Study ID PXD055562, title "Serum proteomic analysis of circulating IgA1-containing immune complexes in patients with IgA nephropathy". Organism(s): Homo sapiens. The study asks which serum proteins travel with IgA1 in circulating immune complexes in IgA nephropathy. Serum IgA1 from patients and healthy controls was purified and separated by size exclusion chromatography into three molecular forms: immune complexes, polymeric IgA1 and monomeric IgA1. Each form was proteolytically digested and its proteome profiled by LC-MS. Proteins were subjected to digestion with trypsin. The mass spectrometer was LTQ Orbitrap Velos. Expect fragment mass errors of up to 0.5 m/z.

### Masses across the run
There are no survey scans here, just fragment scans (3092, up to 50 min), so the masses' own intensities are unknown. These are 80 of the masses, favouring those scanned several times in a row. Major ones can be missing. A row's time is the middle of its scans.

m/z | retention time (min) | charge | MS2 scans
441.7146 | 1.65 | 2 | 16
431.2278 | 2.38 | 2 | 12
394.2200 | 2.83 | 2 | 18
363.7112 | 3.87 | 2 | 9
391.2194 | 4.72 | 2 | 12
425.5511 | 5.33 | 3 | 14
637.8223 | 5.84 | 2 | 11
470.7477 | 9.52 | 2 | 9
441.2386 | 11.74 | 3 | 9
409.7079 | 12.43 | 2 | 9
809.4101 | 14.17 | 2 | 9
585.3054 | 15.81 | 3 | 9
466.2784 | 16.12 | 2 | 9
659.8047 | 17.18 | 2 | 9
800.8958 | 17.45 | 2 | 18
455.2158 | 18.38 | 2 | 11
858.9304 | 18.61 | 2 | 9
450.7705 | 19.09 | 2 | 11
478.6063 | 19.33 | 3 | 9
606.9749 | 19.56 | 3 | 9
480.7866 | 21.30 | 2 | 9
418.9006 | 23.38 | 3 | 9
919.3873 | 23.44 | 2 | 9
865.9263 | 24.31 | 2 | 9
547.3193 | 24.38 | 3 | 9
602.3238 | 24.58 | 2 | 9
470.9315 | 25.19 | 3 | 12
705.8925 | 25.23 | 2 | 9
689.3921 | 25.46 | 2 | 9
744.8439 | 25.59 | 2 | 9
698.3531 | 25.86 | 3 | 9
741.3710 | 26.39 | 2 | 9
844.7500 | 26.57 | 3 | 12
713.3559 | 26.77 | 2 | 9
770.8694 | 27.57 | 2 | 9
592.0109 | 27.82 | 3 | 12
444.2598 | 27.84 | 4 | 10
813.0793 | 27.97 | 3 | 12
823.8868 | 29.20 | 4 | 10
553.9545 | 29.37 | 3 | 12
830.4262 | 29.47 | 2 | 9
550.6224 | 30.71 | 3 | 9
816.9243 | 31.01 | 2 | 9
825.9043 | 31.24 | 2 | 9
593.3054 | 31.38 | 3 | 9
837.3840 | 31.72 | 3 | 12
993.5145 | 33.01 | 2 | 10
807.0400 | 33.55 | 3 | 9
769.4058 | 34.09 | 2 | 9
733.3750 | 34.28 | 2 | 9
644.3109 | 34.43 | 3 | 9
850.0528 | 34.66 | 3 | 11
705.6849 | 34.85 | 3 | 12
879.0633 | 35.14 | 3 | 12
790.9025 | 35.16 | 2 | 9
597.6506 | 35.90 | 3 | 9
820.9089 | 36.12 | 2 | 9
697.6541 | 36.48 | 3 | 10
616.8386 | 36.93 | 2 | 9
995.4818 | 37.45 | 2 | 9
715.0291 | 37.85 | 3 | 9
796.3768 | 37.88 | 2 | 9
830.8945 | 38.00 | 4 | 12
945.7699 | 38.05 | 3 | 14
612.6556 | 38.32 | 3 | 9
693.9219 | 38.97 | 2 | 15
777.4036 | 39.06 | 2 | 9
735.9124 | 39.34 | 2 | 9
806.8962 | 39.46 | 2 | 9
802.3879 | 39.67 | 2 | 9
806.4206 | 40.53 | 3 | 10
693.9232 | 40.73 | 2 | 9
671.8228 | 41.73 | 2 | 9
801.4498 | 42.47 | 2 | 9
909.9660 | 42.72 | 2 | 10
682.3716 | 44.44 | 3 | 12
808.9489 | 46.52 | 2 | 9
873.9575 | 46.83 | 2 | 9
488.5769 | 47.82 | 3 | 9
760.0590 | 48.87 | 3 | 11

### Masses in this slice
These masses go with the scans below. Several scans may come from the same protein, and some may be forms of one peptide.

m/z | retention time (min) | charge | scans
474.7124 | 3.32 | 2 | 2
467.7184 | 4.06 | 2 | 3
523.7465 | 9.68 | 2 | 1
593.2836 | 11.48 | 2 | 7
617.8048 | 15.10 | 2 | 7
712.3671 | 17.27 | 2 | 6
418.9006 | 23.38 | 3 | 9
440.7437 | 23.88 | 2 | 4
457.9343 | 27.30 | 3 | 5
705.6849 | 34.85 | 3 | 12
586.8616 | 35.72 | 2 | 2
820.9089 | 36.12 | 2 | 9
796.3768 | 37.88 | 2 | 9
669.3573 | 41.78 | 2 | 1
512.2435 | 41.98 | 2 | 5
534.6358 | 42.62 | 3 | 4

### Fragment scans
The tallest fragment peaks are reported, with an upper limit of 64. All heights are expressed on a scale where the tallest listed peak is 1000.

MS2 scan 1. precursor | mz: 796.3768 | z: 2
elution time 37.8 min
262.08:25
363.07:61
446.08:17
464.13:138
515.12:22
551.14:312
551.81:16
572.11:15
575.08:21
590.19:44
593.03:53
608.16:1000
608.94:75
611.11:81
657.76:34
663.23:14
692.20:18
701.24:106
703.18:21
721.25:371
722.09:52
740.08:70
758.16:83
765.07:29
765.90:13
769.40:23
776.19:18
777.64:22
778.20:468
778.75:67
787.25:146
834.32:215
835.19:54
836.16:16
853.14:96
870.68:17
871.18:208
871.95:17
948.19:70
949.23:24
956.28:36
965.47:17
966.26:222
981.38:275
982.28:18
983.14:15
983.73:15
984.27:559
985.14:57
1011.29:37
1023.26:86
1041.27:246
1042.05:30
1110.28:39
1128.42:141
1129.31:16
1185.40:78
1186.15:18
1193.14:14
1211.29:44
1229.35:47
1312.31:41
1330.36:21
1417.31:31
Peaks accounted for:
262.08,y2
363.07,y3
464.13,y4
551.14,y5
590.19,y6-H2O
593.03,b6-H2O
608.16,y6
611.11,b6
657.76,y12++
701.24,y13++
703.18,y7-H2O
721.25,y7
722.09,y7 isotope
740.08,b7-H2O
758.16,b7
787.25,prec-H2O++
834.32,y8
835.19,y8 isotope
853.14,b8-H2O
871.18,b8
956.28,a9
966.26,b9-H2O
981.38,y9
982.28,y9 isotope
984.27,b9
985.14,b9 isotope
1023.26,b10-H2O
1041.27,b10
1110.28,b11-H2O
1128.42,b11 or y10
1185.40,y11
1211.29,b12-H2O
1229.35,b12
1330.36,b13
Candidate sequences: {"SCSEGFFLIGSTTSR": "almost certain"}
Source protein: C4b-binding protein alpha chain (C4BPA, P04003)

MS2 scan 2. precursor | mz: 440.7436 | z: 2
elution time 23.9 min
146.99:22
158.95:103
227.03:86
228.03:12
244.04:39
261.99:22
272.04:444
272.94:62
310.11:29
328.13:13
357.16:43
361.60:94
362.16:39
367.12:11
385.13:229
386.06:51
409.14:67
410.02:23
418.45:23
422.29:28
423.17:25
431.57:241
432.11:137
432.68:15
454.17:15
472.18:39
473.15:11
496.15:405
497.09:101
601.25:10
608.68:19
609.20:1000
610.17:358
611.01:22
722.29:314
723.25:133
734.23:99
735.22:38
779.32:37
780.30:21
Peaks accounted for:
146.99,y1
158.95,b2
261.99,y2
272.04,b3
357.16,a4
361.60,y6++
367.12,b4-H2O
385.13,b4
386.06,b4 isotope
409.14,y3
410.02,y3 isotope
431.57,prec-H2O++
454.17,b5-H2O
472.18,b5
473.15,b5 isotope
496.15,y4
497.09,y4 isotope
601.25,b6-H2O
609.20,y5
610.17,y5 isotope
722.29,y6
723.25,y6 isotope
734.23,b7
735.22,b7 isotope
779.32,y7
780.30,y7 isotope
Candidate sequences: {"TGILSFDK": "almost certain"}
Source protein: Haptoglobin (HP, P00738)

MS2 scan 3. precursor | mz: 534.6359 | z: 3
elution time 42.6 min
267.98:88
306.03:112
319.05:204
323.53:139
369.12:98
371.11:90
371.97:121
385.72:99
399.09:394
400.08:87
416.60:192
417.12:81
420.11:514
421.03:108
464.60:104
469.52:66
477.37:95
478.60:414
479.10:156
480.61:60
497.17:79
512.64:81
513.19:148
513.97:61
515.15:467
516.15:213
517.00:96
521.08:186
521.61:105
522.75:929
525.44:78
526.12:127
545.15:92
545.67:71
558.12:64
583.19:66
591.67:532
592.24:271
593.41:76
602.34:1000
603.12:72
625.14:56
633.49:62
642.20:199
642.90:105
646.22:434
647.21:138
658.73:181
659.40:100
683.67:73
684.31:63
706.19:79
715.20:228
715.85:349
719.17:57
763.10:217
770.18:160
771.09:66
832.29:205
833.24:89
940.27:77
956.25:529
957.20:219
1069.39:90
Peaks accounted for:
267.98,b3-H2O
319.05,y3
323.53,y6++
371.11,a4
385.72,b7++
399.09,b4
400.08,b4 isotope
416.60,y7++
420.11,y4
421.03,y4 isotope
469.52,b8-H2O++
478.60,b8++
480.61,y8++
513.19,b5
515.15,y5-H2O
526.12,b9-H2O++
545.15,y9++
591.67,b10++
602.34,y10++
625.14,b6-NH3
642.20,b6
646.22,y6
647.21,y6 isotope
658.73,y11++
683.67,b12-H2O++
715.85,y12++
719.17,b13-H2O++
770.18,b7
771.09,b7 isotope
832.29,y7
833.24,y7 isotope
956.25,b8
957.20,b8 isotope
1069.39,b9
Candidate sequences: {"ATLINEQWLLTTAK": "almost certain"}
Source protein: Haptoglobin (HP, P00738) (or a close relative)

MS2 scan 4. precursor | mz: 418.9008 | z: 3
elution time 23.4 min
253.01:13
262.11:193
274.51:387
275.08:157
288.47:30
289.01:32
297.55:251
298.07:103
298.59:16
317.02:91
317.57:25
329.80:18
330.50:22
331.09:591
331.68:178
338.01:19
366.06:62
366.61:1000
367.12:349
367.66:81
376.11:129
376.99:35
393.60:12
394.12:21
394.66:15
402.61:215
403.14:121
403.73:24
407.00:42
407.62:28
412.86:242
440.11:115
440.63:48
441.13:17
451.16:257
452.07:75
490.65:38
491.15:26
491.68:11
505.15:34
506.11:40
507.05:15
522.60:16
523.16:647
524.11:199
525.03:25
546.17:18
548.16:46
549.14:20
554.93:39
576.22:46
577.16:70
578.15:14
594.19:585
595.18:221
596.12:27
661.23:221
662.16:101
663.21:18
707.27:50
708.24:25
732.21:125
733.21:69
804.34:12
Peaks accounted for:
317.02,y5++
331.68,y8+++
366.61,y6++
376.11,b3
376.99,b3 isotope
412.86,prec-H2O+++
440.11,y7++ or b7++
523.16,b4
524.11,b4 isotope
554.93,b9++
732.21,y6 or b6-H2O
Candidate sequences: {"DFIFVQKMVK": "highly likely"}
Source protein: Transcriptional-regulating factor 1 (TRERF1, Q96PN7)

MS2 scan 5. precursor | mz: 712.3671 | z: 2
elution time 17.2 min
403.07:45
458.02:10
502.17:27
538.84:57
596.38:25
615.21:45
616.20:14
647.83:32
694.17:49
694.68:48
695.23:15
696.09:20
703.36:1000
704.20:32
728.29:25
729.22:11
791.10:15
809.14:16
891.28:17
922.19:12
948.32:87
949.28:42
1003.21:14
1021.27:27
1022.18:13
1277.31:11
Peaks accounted for:
403.07,y4
458.02,b4-H2O
502.17,y5
538.84,y10++
596.38,y11++
615.21,y6
616.20,y6 isotope
647.83,y12++
696.09,b6
703.36,prec-H2O++
728.29,y7
729.22,y7 isotope
791.10,b7-H2O
809.14,b7
948.32,y9
949.28,y9 isotope
1021.27,b9
1022.18,b9 isotope
Candidate sequences: {"ECDKGYILVGQAK": "almost certain"}
Source protein: C4b-binding protein alpha chain (C4BPA, P04003)

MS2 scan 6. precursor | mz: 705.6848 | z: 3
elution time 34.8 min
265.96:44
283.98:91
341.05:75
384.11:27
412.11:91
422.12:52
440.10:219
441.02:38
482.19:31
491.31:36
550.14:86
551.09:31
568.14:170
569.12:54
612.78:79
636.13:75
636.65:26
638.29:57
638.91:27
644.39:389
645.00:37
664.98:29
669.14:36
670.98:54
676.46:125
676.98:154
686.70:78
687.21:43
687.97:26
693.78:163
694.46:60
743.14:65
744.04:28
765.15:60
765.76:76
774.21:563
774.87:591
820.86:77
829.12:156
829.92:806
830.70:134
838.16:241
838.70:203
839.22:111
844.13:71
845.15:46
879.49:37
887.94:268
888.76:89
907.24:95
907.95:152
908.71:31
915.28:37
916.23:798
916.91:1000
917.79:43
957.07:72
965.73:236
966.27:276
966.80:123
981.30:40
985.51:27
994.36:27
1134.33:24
Peaks accounted for:
265.96,b3-H2O
283.98,b3
341.05,b4
412.11,a5
440.10,b5
441.02,b5 isotope
550.14,b6-H2O
568.14,b6
569.12,b6 isotope
612.78,y11++
636.13,b12++
644.39,y18+++
669.14,y12++
686.70,b13++
743.14,y7
744.04,y7 isotope
774.87,y14++
838.16,y15++ or b16-H2O++
844.13,y8
845.15,y8 isotope
887.94,y16++
907.24,y17-H2O++
916.91,y17++
966.27,y18++
981.30,y9
Candidate sequences: {"SPVGVQPILNEHTFCAGMSK": "almost certain"}
Source protein: Haptoglobin (HP, P00738)

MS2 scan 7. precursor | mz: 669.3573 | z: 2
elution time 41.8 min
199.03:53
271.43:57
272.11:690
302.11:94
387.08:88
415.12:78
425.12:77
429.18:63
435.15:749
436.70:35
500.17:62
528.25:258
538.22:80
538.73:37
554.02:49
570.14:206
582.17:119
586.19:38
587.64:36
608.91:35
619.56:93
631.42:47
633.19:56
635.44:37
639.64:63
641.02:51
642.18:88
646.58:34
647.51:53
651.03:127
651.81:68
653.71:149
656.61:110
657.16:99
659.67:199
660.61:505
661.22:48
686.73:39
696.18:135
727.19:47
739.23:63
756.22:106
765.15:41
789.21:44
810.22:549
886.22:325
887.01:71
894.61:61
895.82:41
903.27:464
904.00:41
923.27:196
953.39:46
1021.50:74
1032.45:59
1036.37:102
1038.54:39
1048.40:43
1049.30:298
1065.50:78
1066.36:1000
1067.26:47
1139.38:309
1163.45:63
Peaks accounted for:
199.03,b2
272.11,y2
302.11,b3
387.08,a4
415.12,b4
435.15,y3
500.17,a5
528.25,b5
570.14,y9++
582.17,y4
619.56,y10++
642.18,b6
660.61,prec-H2O++
696.18,y5
739.23,b7-NH3
756.22,b7
810.22,y6
903.27,b8
923.27,y7
1036.37,y8
1048.40,b9-H2O
1049.30,b9-NH3
1066.36,b9
1067.26,b9 isotope
1139.38,y9
1163.45,b10
Candidate sequences: {"VVCLLNNFYPR": "almost certain"}
Source protein: Immunoglobulin kappa constant (IGKC, P01834) (or a close relative)

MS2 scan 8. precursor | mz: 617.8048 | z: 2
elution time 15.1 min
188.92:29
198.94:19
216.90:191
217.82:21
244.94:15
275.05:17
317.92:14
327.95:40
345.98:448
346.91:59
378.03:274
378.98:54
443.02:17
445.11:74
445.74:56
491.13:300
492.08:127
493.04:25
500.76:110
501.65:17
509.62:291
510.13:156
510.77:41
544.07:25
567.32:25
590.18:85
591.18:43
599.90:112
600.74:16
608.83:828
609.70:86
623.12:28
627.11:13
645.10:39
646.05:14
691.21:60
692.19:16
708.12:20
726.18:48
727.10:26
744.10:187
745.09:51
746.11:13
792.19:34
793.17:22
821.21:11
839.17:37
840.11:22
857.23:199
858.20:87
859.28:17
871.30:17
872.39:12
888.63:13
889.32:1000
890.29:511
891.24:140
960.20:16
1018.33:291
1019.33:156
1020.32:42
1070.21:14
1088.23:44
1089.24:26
Peaks accounted for:
188.92,a2
198.94,b2-H2O
216.90,b2
275.05,y2
327.95,b3-H2O
345.98,b3
378.03,y3
378.98,y3 isotope
445.11,y8++
491.13,y4
492.08,y4 isotope
500.76,y9-H2O++
509.62,y9++
544.07,b5
567.32,y10++
590.18,y5
591.18,y5 isotope
608.83,prec-H2O++
627.11,b6-H2O
645.10,b6
646.05,b6 isotope
691.21,y6
692.19,y6 isotope
726.18,b7-H2O
727.10,b7-H2O isotope
744.10,b7
745.09,b7 isotope
792.19,y7
793.17,y7 isotope
839.17,b8-H2O
840.11,b8-H2O isotope
857.23,b8
858.20,b8 isotope
889.32,y8
890.29,y8 isotope
1018.33,y9
1019.33,y9 isotope
1088.23,b10
1089.24,b10 isotope
Candidate sequences: {"TDEPTTVICQK": "almost certain"}
Source protein: C4b-binding protein alpha chain (C4BPA, P04003)

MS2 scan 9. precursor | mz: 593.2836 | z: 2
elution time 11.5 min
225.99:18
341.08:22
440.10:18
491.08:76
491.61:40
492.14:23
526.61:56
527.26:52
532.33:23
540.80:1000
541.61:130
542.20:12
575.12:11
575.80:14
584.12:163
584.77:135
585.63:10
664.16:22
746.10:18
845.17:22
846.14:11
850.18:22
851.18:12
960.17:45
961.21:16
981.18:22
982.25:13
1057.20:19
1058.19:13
Peaks accounted for:
225.99,b2
341.08,b3
440.10,b4
491.08,b9++
527.26,b5
540.80,b10++
584.12,prec-H2O++
664.16,b6
845.17,y8
846.14,y8 isotope
850.18,b8
851.18,b8 isotope
960.17,y9
961.21,y9 isotope
981.18,b9
982.25,b9 isotope
Candidate sequences: {"KPDVSHGEMVS": "almost certain"}
Source protein: C4b-binding protein alpha chain (C4BPA, P04003)

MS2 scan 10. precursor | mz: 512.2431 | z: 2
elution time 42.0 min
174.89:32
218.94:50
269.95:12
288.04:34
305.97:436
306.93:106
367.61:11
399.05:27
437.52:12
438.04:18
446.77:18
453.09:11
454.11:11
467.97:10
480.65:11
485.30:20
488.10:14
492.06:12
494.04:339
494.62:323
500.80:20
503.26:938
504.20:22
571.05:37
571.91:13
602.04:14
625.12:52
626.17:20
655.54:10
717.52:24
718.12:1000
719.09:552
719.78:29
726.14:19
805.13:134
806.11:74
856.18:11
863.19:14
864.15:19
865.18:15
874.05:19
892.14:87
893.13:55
Peaks accounted for:
174.89,y1
305.97,y2
494.04,y4
503.26,prec-H2O++
718.12,b6
719.09,b6 isotope
Candidate sequences: {"TWIEGMMR": "more likely than not"}
Source protein: Apolipoprotein(a) (LPA, P08519), if the peptide is right

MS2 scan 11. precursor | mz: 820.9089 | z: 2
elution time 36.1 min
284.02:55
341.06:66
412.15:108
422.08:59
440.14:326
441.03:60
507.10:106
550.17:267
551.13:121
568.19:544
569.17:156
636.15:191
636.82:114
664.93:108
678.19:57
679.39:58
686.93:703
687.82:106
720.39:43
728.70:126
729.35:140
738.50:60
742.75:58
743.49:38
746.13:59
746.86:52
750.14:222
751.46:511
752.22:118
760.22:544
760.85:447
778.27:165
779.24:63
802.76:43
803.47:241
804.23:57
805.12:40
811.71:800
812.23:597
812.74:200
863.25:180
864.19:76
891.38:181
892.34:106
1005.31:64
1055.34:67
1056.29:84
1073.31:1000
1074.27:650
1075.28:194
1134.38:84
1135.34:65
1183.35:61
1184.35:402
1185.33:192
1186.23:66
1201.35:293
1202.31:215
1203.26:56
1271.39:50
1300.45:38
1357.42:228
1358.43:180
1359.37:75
Relative to scan 6, the neutral mass is about 474.23 Da lighter. Recurring here: scan 6's b3, b4, b5, b6 and b13++. Moved by the same mass, divided by the ion's charge: scan 6's y9 to 507.10 (y4 here), y17++ to 679.39 (y12++ here), y18++ to 728.70 (y13++ here).
Peaks accounted for:
284.02,b3
341.06,b4
412.15,a5
422.08,b5-H2O
440.14,b5
441.03,b5 isotope
507.10,y4
550.17,b6-H2O
568.19,b6
569.17,b6 isotope
636.15,y5
679.39,y12++
686.93,b13++
728.70,y13++
750.14,y6
760.22,b14++ or b8-H2O
778.27,b8
779.24,b8 isotope
811.71,prec-H2O++
863.25,y7
864.19,y7 isotope
891.38,b9
892.34,b9 isotope
1005.31,b10
1055.34,y9-H2O
1056.29,y9-NH3
1073.31,y9
1074.27,y9 isotope
1134.38,b11
1135.34,b11 isotope
1183.35,y10-H2O
1201.35,y10
1202.31,y10 isotope
1271.39,b12
1300.45,y11
1357.42,y12
1358.43,y12 isotope
Candidate sequences: {"SPVGVQPILNEHTFC": "almost certain"}
Source protein: Haptoglobin (HP, P00738) (or a close relative)

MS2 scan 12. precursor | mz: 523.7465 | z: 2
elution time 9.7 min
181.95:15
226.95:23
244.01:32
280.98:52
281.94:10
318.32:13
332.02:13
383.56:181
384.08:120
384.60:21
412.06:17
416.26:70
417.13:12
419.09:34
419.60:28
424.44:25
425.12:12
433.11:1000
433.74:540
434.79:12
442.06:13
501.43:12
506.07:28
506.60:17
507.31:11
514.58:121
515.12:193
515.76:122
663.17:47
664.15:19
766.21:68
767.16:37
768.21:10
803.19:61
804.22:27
Peaks accounted for:
181.95,y1
226.95,b2-NH3
244.01,b2
280.98,y2
383.56,b7++
384.08,y3
433.11,b8++
514.58,prec-H2O++
663.17,b6
664.15,b6 isotope
766.21,b7
767.16,b7 isotope
803.19,y7
804.22,y7 isotope
Candidate sequences: {"SRPANHCVY": "almost certain"}
Source protein: C4b-binding protein alpha chain (C4BPA, P04003)

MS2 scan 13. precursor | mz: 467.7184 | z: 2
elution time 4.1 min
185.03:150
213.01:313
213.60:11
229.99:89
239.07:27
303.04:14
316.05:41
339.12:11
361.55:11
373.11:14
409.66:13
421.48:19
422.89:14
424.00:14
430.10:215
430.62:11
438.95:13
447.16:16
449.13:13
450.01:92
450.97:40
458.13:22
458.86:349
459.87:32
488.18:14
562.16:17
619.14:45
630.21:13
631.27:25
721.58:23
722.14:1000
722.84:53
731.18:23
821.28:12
Peaks accounted for:
185.03,a2
213.01,b2
316.05,b3
373.11,b4
430.10,y4-NH3 or b8++
458.86,prec-H2O++
619.14,y6
722.14,y7
731.18,b7
Candidate sequences: {"LVCGDKDQG": "almost certain"}
Source protein: Apolipoprotein C-IV (APOC4, P55056)

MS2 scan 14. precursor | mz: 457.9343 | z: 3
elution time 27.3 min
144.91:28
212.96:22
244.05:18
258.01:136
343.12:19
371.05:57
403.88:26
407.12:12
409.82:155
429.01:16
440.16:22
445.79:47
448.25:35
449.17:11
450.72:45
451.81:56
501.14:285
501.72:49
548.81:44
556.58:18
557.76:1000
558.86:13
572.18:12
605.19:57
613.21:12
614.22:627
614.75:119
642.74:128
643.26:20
Peaks accounted for:
144.91,b2
244.05,y2
258.01,b3
343.12,y3
371.05,b4
409.82,y11+++
440.16,y4-NH3
450.72,y8++
451.81,prec-H2O+++
501.14,y9++
548.81,y10-H2O++
557.76,y10++
572.18,y5
614.22,y11++
642.74,y12++
Candidate sequences: {"SGLLTSLKDNVPK": "almost certain"}
Source protein: Apolipoprotein B-100 (APOB, P04114)

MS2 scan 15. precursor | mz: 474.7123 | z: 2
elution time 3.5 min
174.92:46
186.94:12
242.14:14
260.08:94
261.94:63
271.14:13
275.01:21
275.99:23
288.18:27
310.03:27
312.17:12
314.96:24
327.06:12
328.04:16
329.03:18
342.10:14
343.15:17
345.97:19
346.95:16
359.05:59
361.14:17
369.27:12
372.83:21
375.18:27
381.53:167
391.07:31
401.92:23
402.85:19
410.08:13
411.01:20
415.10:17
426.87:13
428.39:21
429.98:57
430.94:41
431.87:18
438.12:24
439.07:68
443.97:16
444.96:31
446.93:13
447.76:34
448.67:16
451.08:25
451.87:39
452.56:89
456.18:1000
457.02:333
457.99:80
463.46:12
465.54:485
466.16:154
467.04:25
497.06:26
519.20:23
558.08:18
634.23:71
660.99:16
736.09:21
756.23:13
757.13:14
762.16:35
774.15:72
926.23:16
Peaks accounted for:
174.92,y1
260.08,y4++
288.18,y2
314.96,b3
381.53,y6++
391.07,y3
429.98,b4
439.07,y7++
465.54,prec-H2O++
519.20,y4
634.23,y5
762.16,y6
774.15,b7
Candidate sequences: {"ADQDQCIR": "highly likely"}
Source protein: Haptoglobin (HP, P00738)

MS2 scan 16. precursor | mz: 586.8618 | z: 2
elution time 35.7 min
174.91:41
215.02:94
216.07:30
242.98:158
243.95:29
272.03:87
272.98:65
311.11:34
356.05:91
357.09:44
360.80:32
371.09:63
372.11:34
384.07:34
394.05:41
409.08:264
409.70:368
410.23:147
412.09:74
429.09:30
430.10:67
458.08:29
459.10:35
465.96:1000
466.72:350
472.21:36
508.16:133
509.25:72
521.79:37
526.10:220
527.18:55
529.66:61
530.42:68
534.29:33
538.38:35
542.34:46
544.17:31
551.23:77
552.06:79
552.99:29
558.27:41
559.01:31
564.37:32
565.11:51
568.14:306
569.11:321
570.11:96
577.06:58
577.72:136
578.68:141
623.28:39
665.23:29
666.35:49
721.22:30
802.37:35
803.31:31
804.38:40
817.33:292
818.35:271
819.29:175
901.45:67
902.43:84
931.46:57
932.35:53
Peaks accounted for:
174.91,y1
215.02,a2
242.98,b2
272.03,y2
311.11,y5++
356.05,b3
371.09,y3
409.70,y7++
465.96,y8++
508.16,y4
534.29,b5-H2O
577.72,prec-H2O++
578.68,prec-NH3++
665.23,b6
802.37,b7
817.33,y7
901.45,b8
Candidate sequences: {"LELPVLHVPR": "almost certain"}
Source protein: Apolipoprotein B-100 (APOB, P04114)

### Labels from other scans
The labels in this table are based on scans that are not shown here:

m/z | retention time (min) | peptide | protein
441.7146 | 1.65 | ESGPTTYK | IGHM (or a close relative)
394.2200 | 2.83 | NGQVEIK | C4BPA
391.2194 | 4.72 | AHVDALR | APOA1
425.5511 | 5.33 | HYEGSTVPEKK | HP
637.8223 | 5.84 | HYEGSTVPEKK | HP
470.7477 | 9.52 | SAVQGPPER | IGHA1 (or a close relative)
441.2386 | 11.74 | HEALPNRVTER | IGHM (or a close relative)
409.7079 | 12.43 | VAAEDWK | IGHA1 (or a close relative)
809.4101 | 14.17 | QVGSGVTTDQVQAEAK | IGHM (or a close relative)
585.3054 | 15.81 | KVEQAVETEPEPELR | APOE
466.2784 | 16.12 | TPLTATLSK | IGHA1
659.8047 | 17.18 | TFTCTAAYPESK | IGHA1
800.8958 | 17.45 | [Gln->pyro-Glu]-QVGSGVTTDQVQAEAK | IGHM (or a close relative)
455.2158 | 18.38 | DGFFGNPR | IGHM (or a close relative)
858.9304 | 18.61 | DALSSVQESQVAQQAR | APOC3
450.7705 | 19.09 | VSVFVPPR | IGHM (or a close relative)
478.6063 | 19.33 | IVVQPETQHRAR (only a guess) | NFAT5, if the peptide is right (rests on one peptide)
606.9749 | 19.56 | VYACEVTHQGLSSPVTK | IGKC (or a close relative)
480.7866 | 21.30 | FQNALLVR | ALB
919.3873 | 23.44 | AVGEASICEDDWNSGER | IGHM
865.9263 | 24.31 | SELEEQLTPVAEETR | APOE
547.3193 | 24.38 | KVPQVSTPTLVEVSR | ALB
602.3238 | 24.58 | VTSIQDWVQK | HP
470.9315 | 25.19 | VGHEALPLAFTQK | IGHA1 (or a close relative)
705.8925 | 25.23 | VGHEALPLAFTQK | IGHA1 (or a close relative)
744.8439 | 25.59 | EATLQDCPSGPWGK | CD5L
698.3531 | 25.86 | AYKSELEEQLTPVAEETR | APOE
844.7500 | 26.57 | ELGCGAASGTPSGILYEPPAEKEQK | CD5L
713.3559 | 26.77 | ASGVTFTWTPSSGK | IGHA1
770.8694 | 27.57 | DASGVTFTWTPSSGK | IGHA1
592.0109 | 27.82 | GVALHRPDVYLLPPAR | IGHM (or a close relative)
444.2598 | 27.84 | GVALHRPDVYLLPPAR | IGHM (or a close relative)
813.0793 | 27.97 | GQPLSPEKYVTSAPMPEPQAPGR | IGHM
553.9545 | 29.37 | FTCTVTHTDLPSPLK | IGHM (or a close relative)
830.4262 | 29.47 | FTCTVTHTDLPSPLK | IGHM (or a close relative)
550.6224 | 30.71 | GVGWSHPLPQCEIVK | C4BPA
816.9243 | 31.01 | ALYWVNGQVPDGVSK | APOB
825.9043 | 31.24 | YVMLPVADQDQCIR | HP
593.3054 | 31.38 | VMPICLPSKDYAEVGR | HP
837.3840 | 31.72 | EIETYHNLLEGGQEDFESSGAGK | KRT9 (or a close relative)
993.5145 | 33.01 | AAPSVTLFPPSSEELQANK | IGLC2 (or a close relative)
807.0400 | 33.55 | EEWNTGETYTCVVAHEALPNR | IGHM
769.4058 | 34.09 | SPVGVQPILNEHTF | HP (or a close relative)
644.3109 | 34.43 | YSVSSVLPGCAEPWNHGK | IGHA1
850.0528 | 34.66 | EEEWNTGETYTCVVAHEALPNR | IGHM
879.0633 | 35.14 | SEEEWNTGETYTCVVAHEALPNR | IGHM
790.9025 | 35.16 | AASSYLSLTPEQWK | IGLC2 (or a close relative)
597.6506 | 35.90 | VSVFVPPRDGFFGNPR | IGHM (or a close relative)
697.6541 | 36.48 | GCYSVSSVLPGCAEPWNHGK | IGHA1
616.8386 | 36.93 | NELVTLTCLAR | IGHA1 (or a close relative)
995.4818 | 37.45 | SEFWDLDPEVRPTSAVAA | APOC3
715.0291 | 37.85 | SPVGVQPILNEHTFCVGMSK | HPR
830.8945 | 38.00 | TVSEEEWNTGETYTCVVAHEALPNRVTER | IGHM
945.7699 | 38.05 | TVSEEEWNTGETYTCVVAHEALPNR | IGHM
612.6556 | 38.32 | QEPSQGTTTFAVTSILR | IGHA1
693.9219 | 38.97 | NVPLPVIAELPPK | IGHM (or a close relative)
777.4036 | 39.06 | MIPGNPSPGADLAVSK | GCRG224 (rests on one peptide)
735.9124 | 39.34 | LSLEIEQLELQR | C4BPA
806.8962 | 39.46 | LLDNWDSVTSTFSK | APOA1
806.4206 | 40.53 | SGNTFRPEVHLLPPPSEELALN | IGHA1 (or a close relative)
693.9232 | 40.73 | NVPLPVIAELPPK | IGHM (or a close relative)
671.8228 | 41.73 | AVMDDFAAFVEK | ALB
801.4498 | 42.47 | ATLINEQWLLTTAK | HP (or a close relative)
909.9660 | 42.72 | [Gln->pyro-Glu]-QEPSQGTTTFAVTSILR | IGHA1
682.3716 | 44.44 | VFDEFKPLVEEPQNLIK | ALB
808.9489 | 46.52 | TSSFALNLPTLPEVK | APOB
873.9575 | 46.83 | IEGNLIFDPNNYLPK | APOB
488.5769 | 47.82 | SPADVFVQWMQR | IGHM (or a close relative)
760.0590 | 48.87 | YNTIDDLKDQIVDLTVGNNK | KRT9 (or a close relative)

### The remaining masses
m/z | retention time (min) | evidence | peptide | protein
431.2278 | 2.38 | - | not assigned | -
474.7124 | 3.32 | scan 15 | ADQDQCIR | HP
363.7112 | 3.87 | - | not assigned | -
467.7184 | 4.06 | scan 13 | LVCGDKDQG | APOC4
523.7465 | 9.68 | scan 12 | SRPANHCVY | C4BPA
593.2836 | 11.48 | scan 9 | KPDVSHGEMVS | C4BPA
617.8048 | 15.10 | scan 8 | TDEPTTVICQK | C4BPA
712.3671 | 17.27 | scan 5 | ECDKGYILVGQAK | C4BPA
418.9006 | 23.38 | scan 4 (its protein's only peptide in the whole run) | DFIFVQKMVK | TRERF1 (rests on one peptide)
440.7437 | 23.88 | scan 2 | TGILSFDK | HP
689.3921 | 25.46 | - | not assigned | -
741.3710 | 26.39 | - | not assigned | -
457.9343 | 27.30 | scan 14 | SGLLTSLKDNVPK | APOB
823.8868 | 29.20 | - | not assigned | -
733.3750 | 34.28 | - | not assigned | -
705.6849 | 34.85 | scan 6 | SPVGVQPILNEHTFCAGMSK | HP
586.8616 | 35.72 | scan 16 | LELPVLHVPR | APOB
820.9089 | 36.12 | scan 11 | SPVGVQPILNEHTFC | HP (or a close relative)
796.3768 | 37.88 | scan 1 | SCSEGFFLIGSTTSR | C4BPA
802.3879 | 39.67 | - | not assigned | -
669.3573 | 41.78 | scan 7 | VVCLLNNFYPR | IGKC (or a close relative)
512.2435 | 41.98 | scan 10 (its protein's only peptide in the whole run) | TWIEGMMR (uncertain) | LPA, if the peptide is right (rests on one peptide)
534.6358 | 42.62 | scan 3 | ATLINEQWLLTTAK | HP (or a close relative)

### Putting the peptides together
- Scans 1, 5, 8, 9 and 12: 5 peptides of C4b-binding protein alpha chain (C4BPA, P04003). These scans cover residues 139-153, 241-251, 340-350, 381-389 and 453-465 of its 597 residues.
- Scans 2, 3, 6, 11 and 15: 5 peptides of Haptoglobin (HP, P00738). These scans cover residues 189-202, 304-311, 326-345 and 372-379 of its 406 residues. 2 of the peptides could also come from a close relative.
- Scans 14 and 16: 2 peptides of Apolipoprotein B-100 (APOB, P04114). These scans cover residues 3302-3311 and 4064-4076 of its 4563 residues.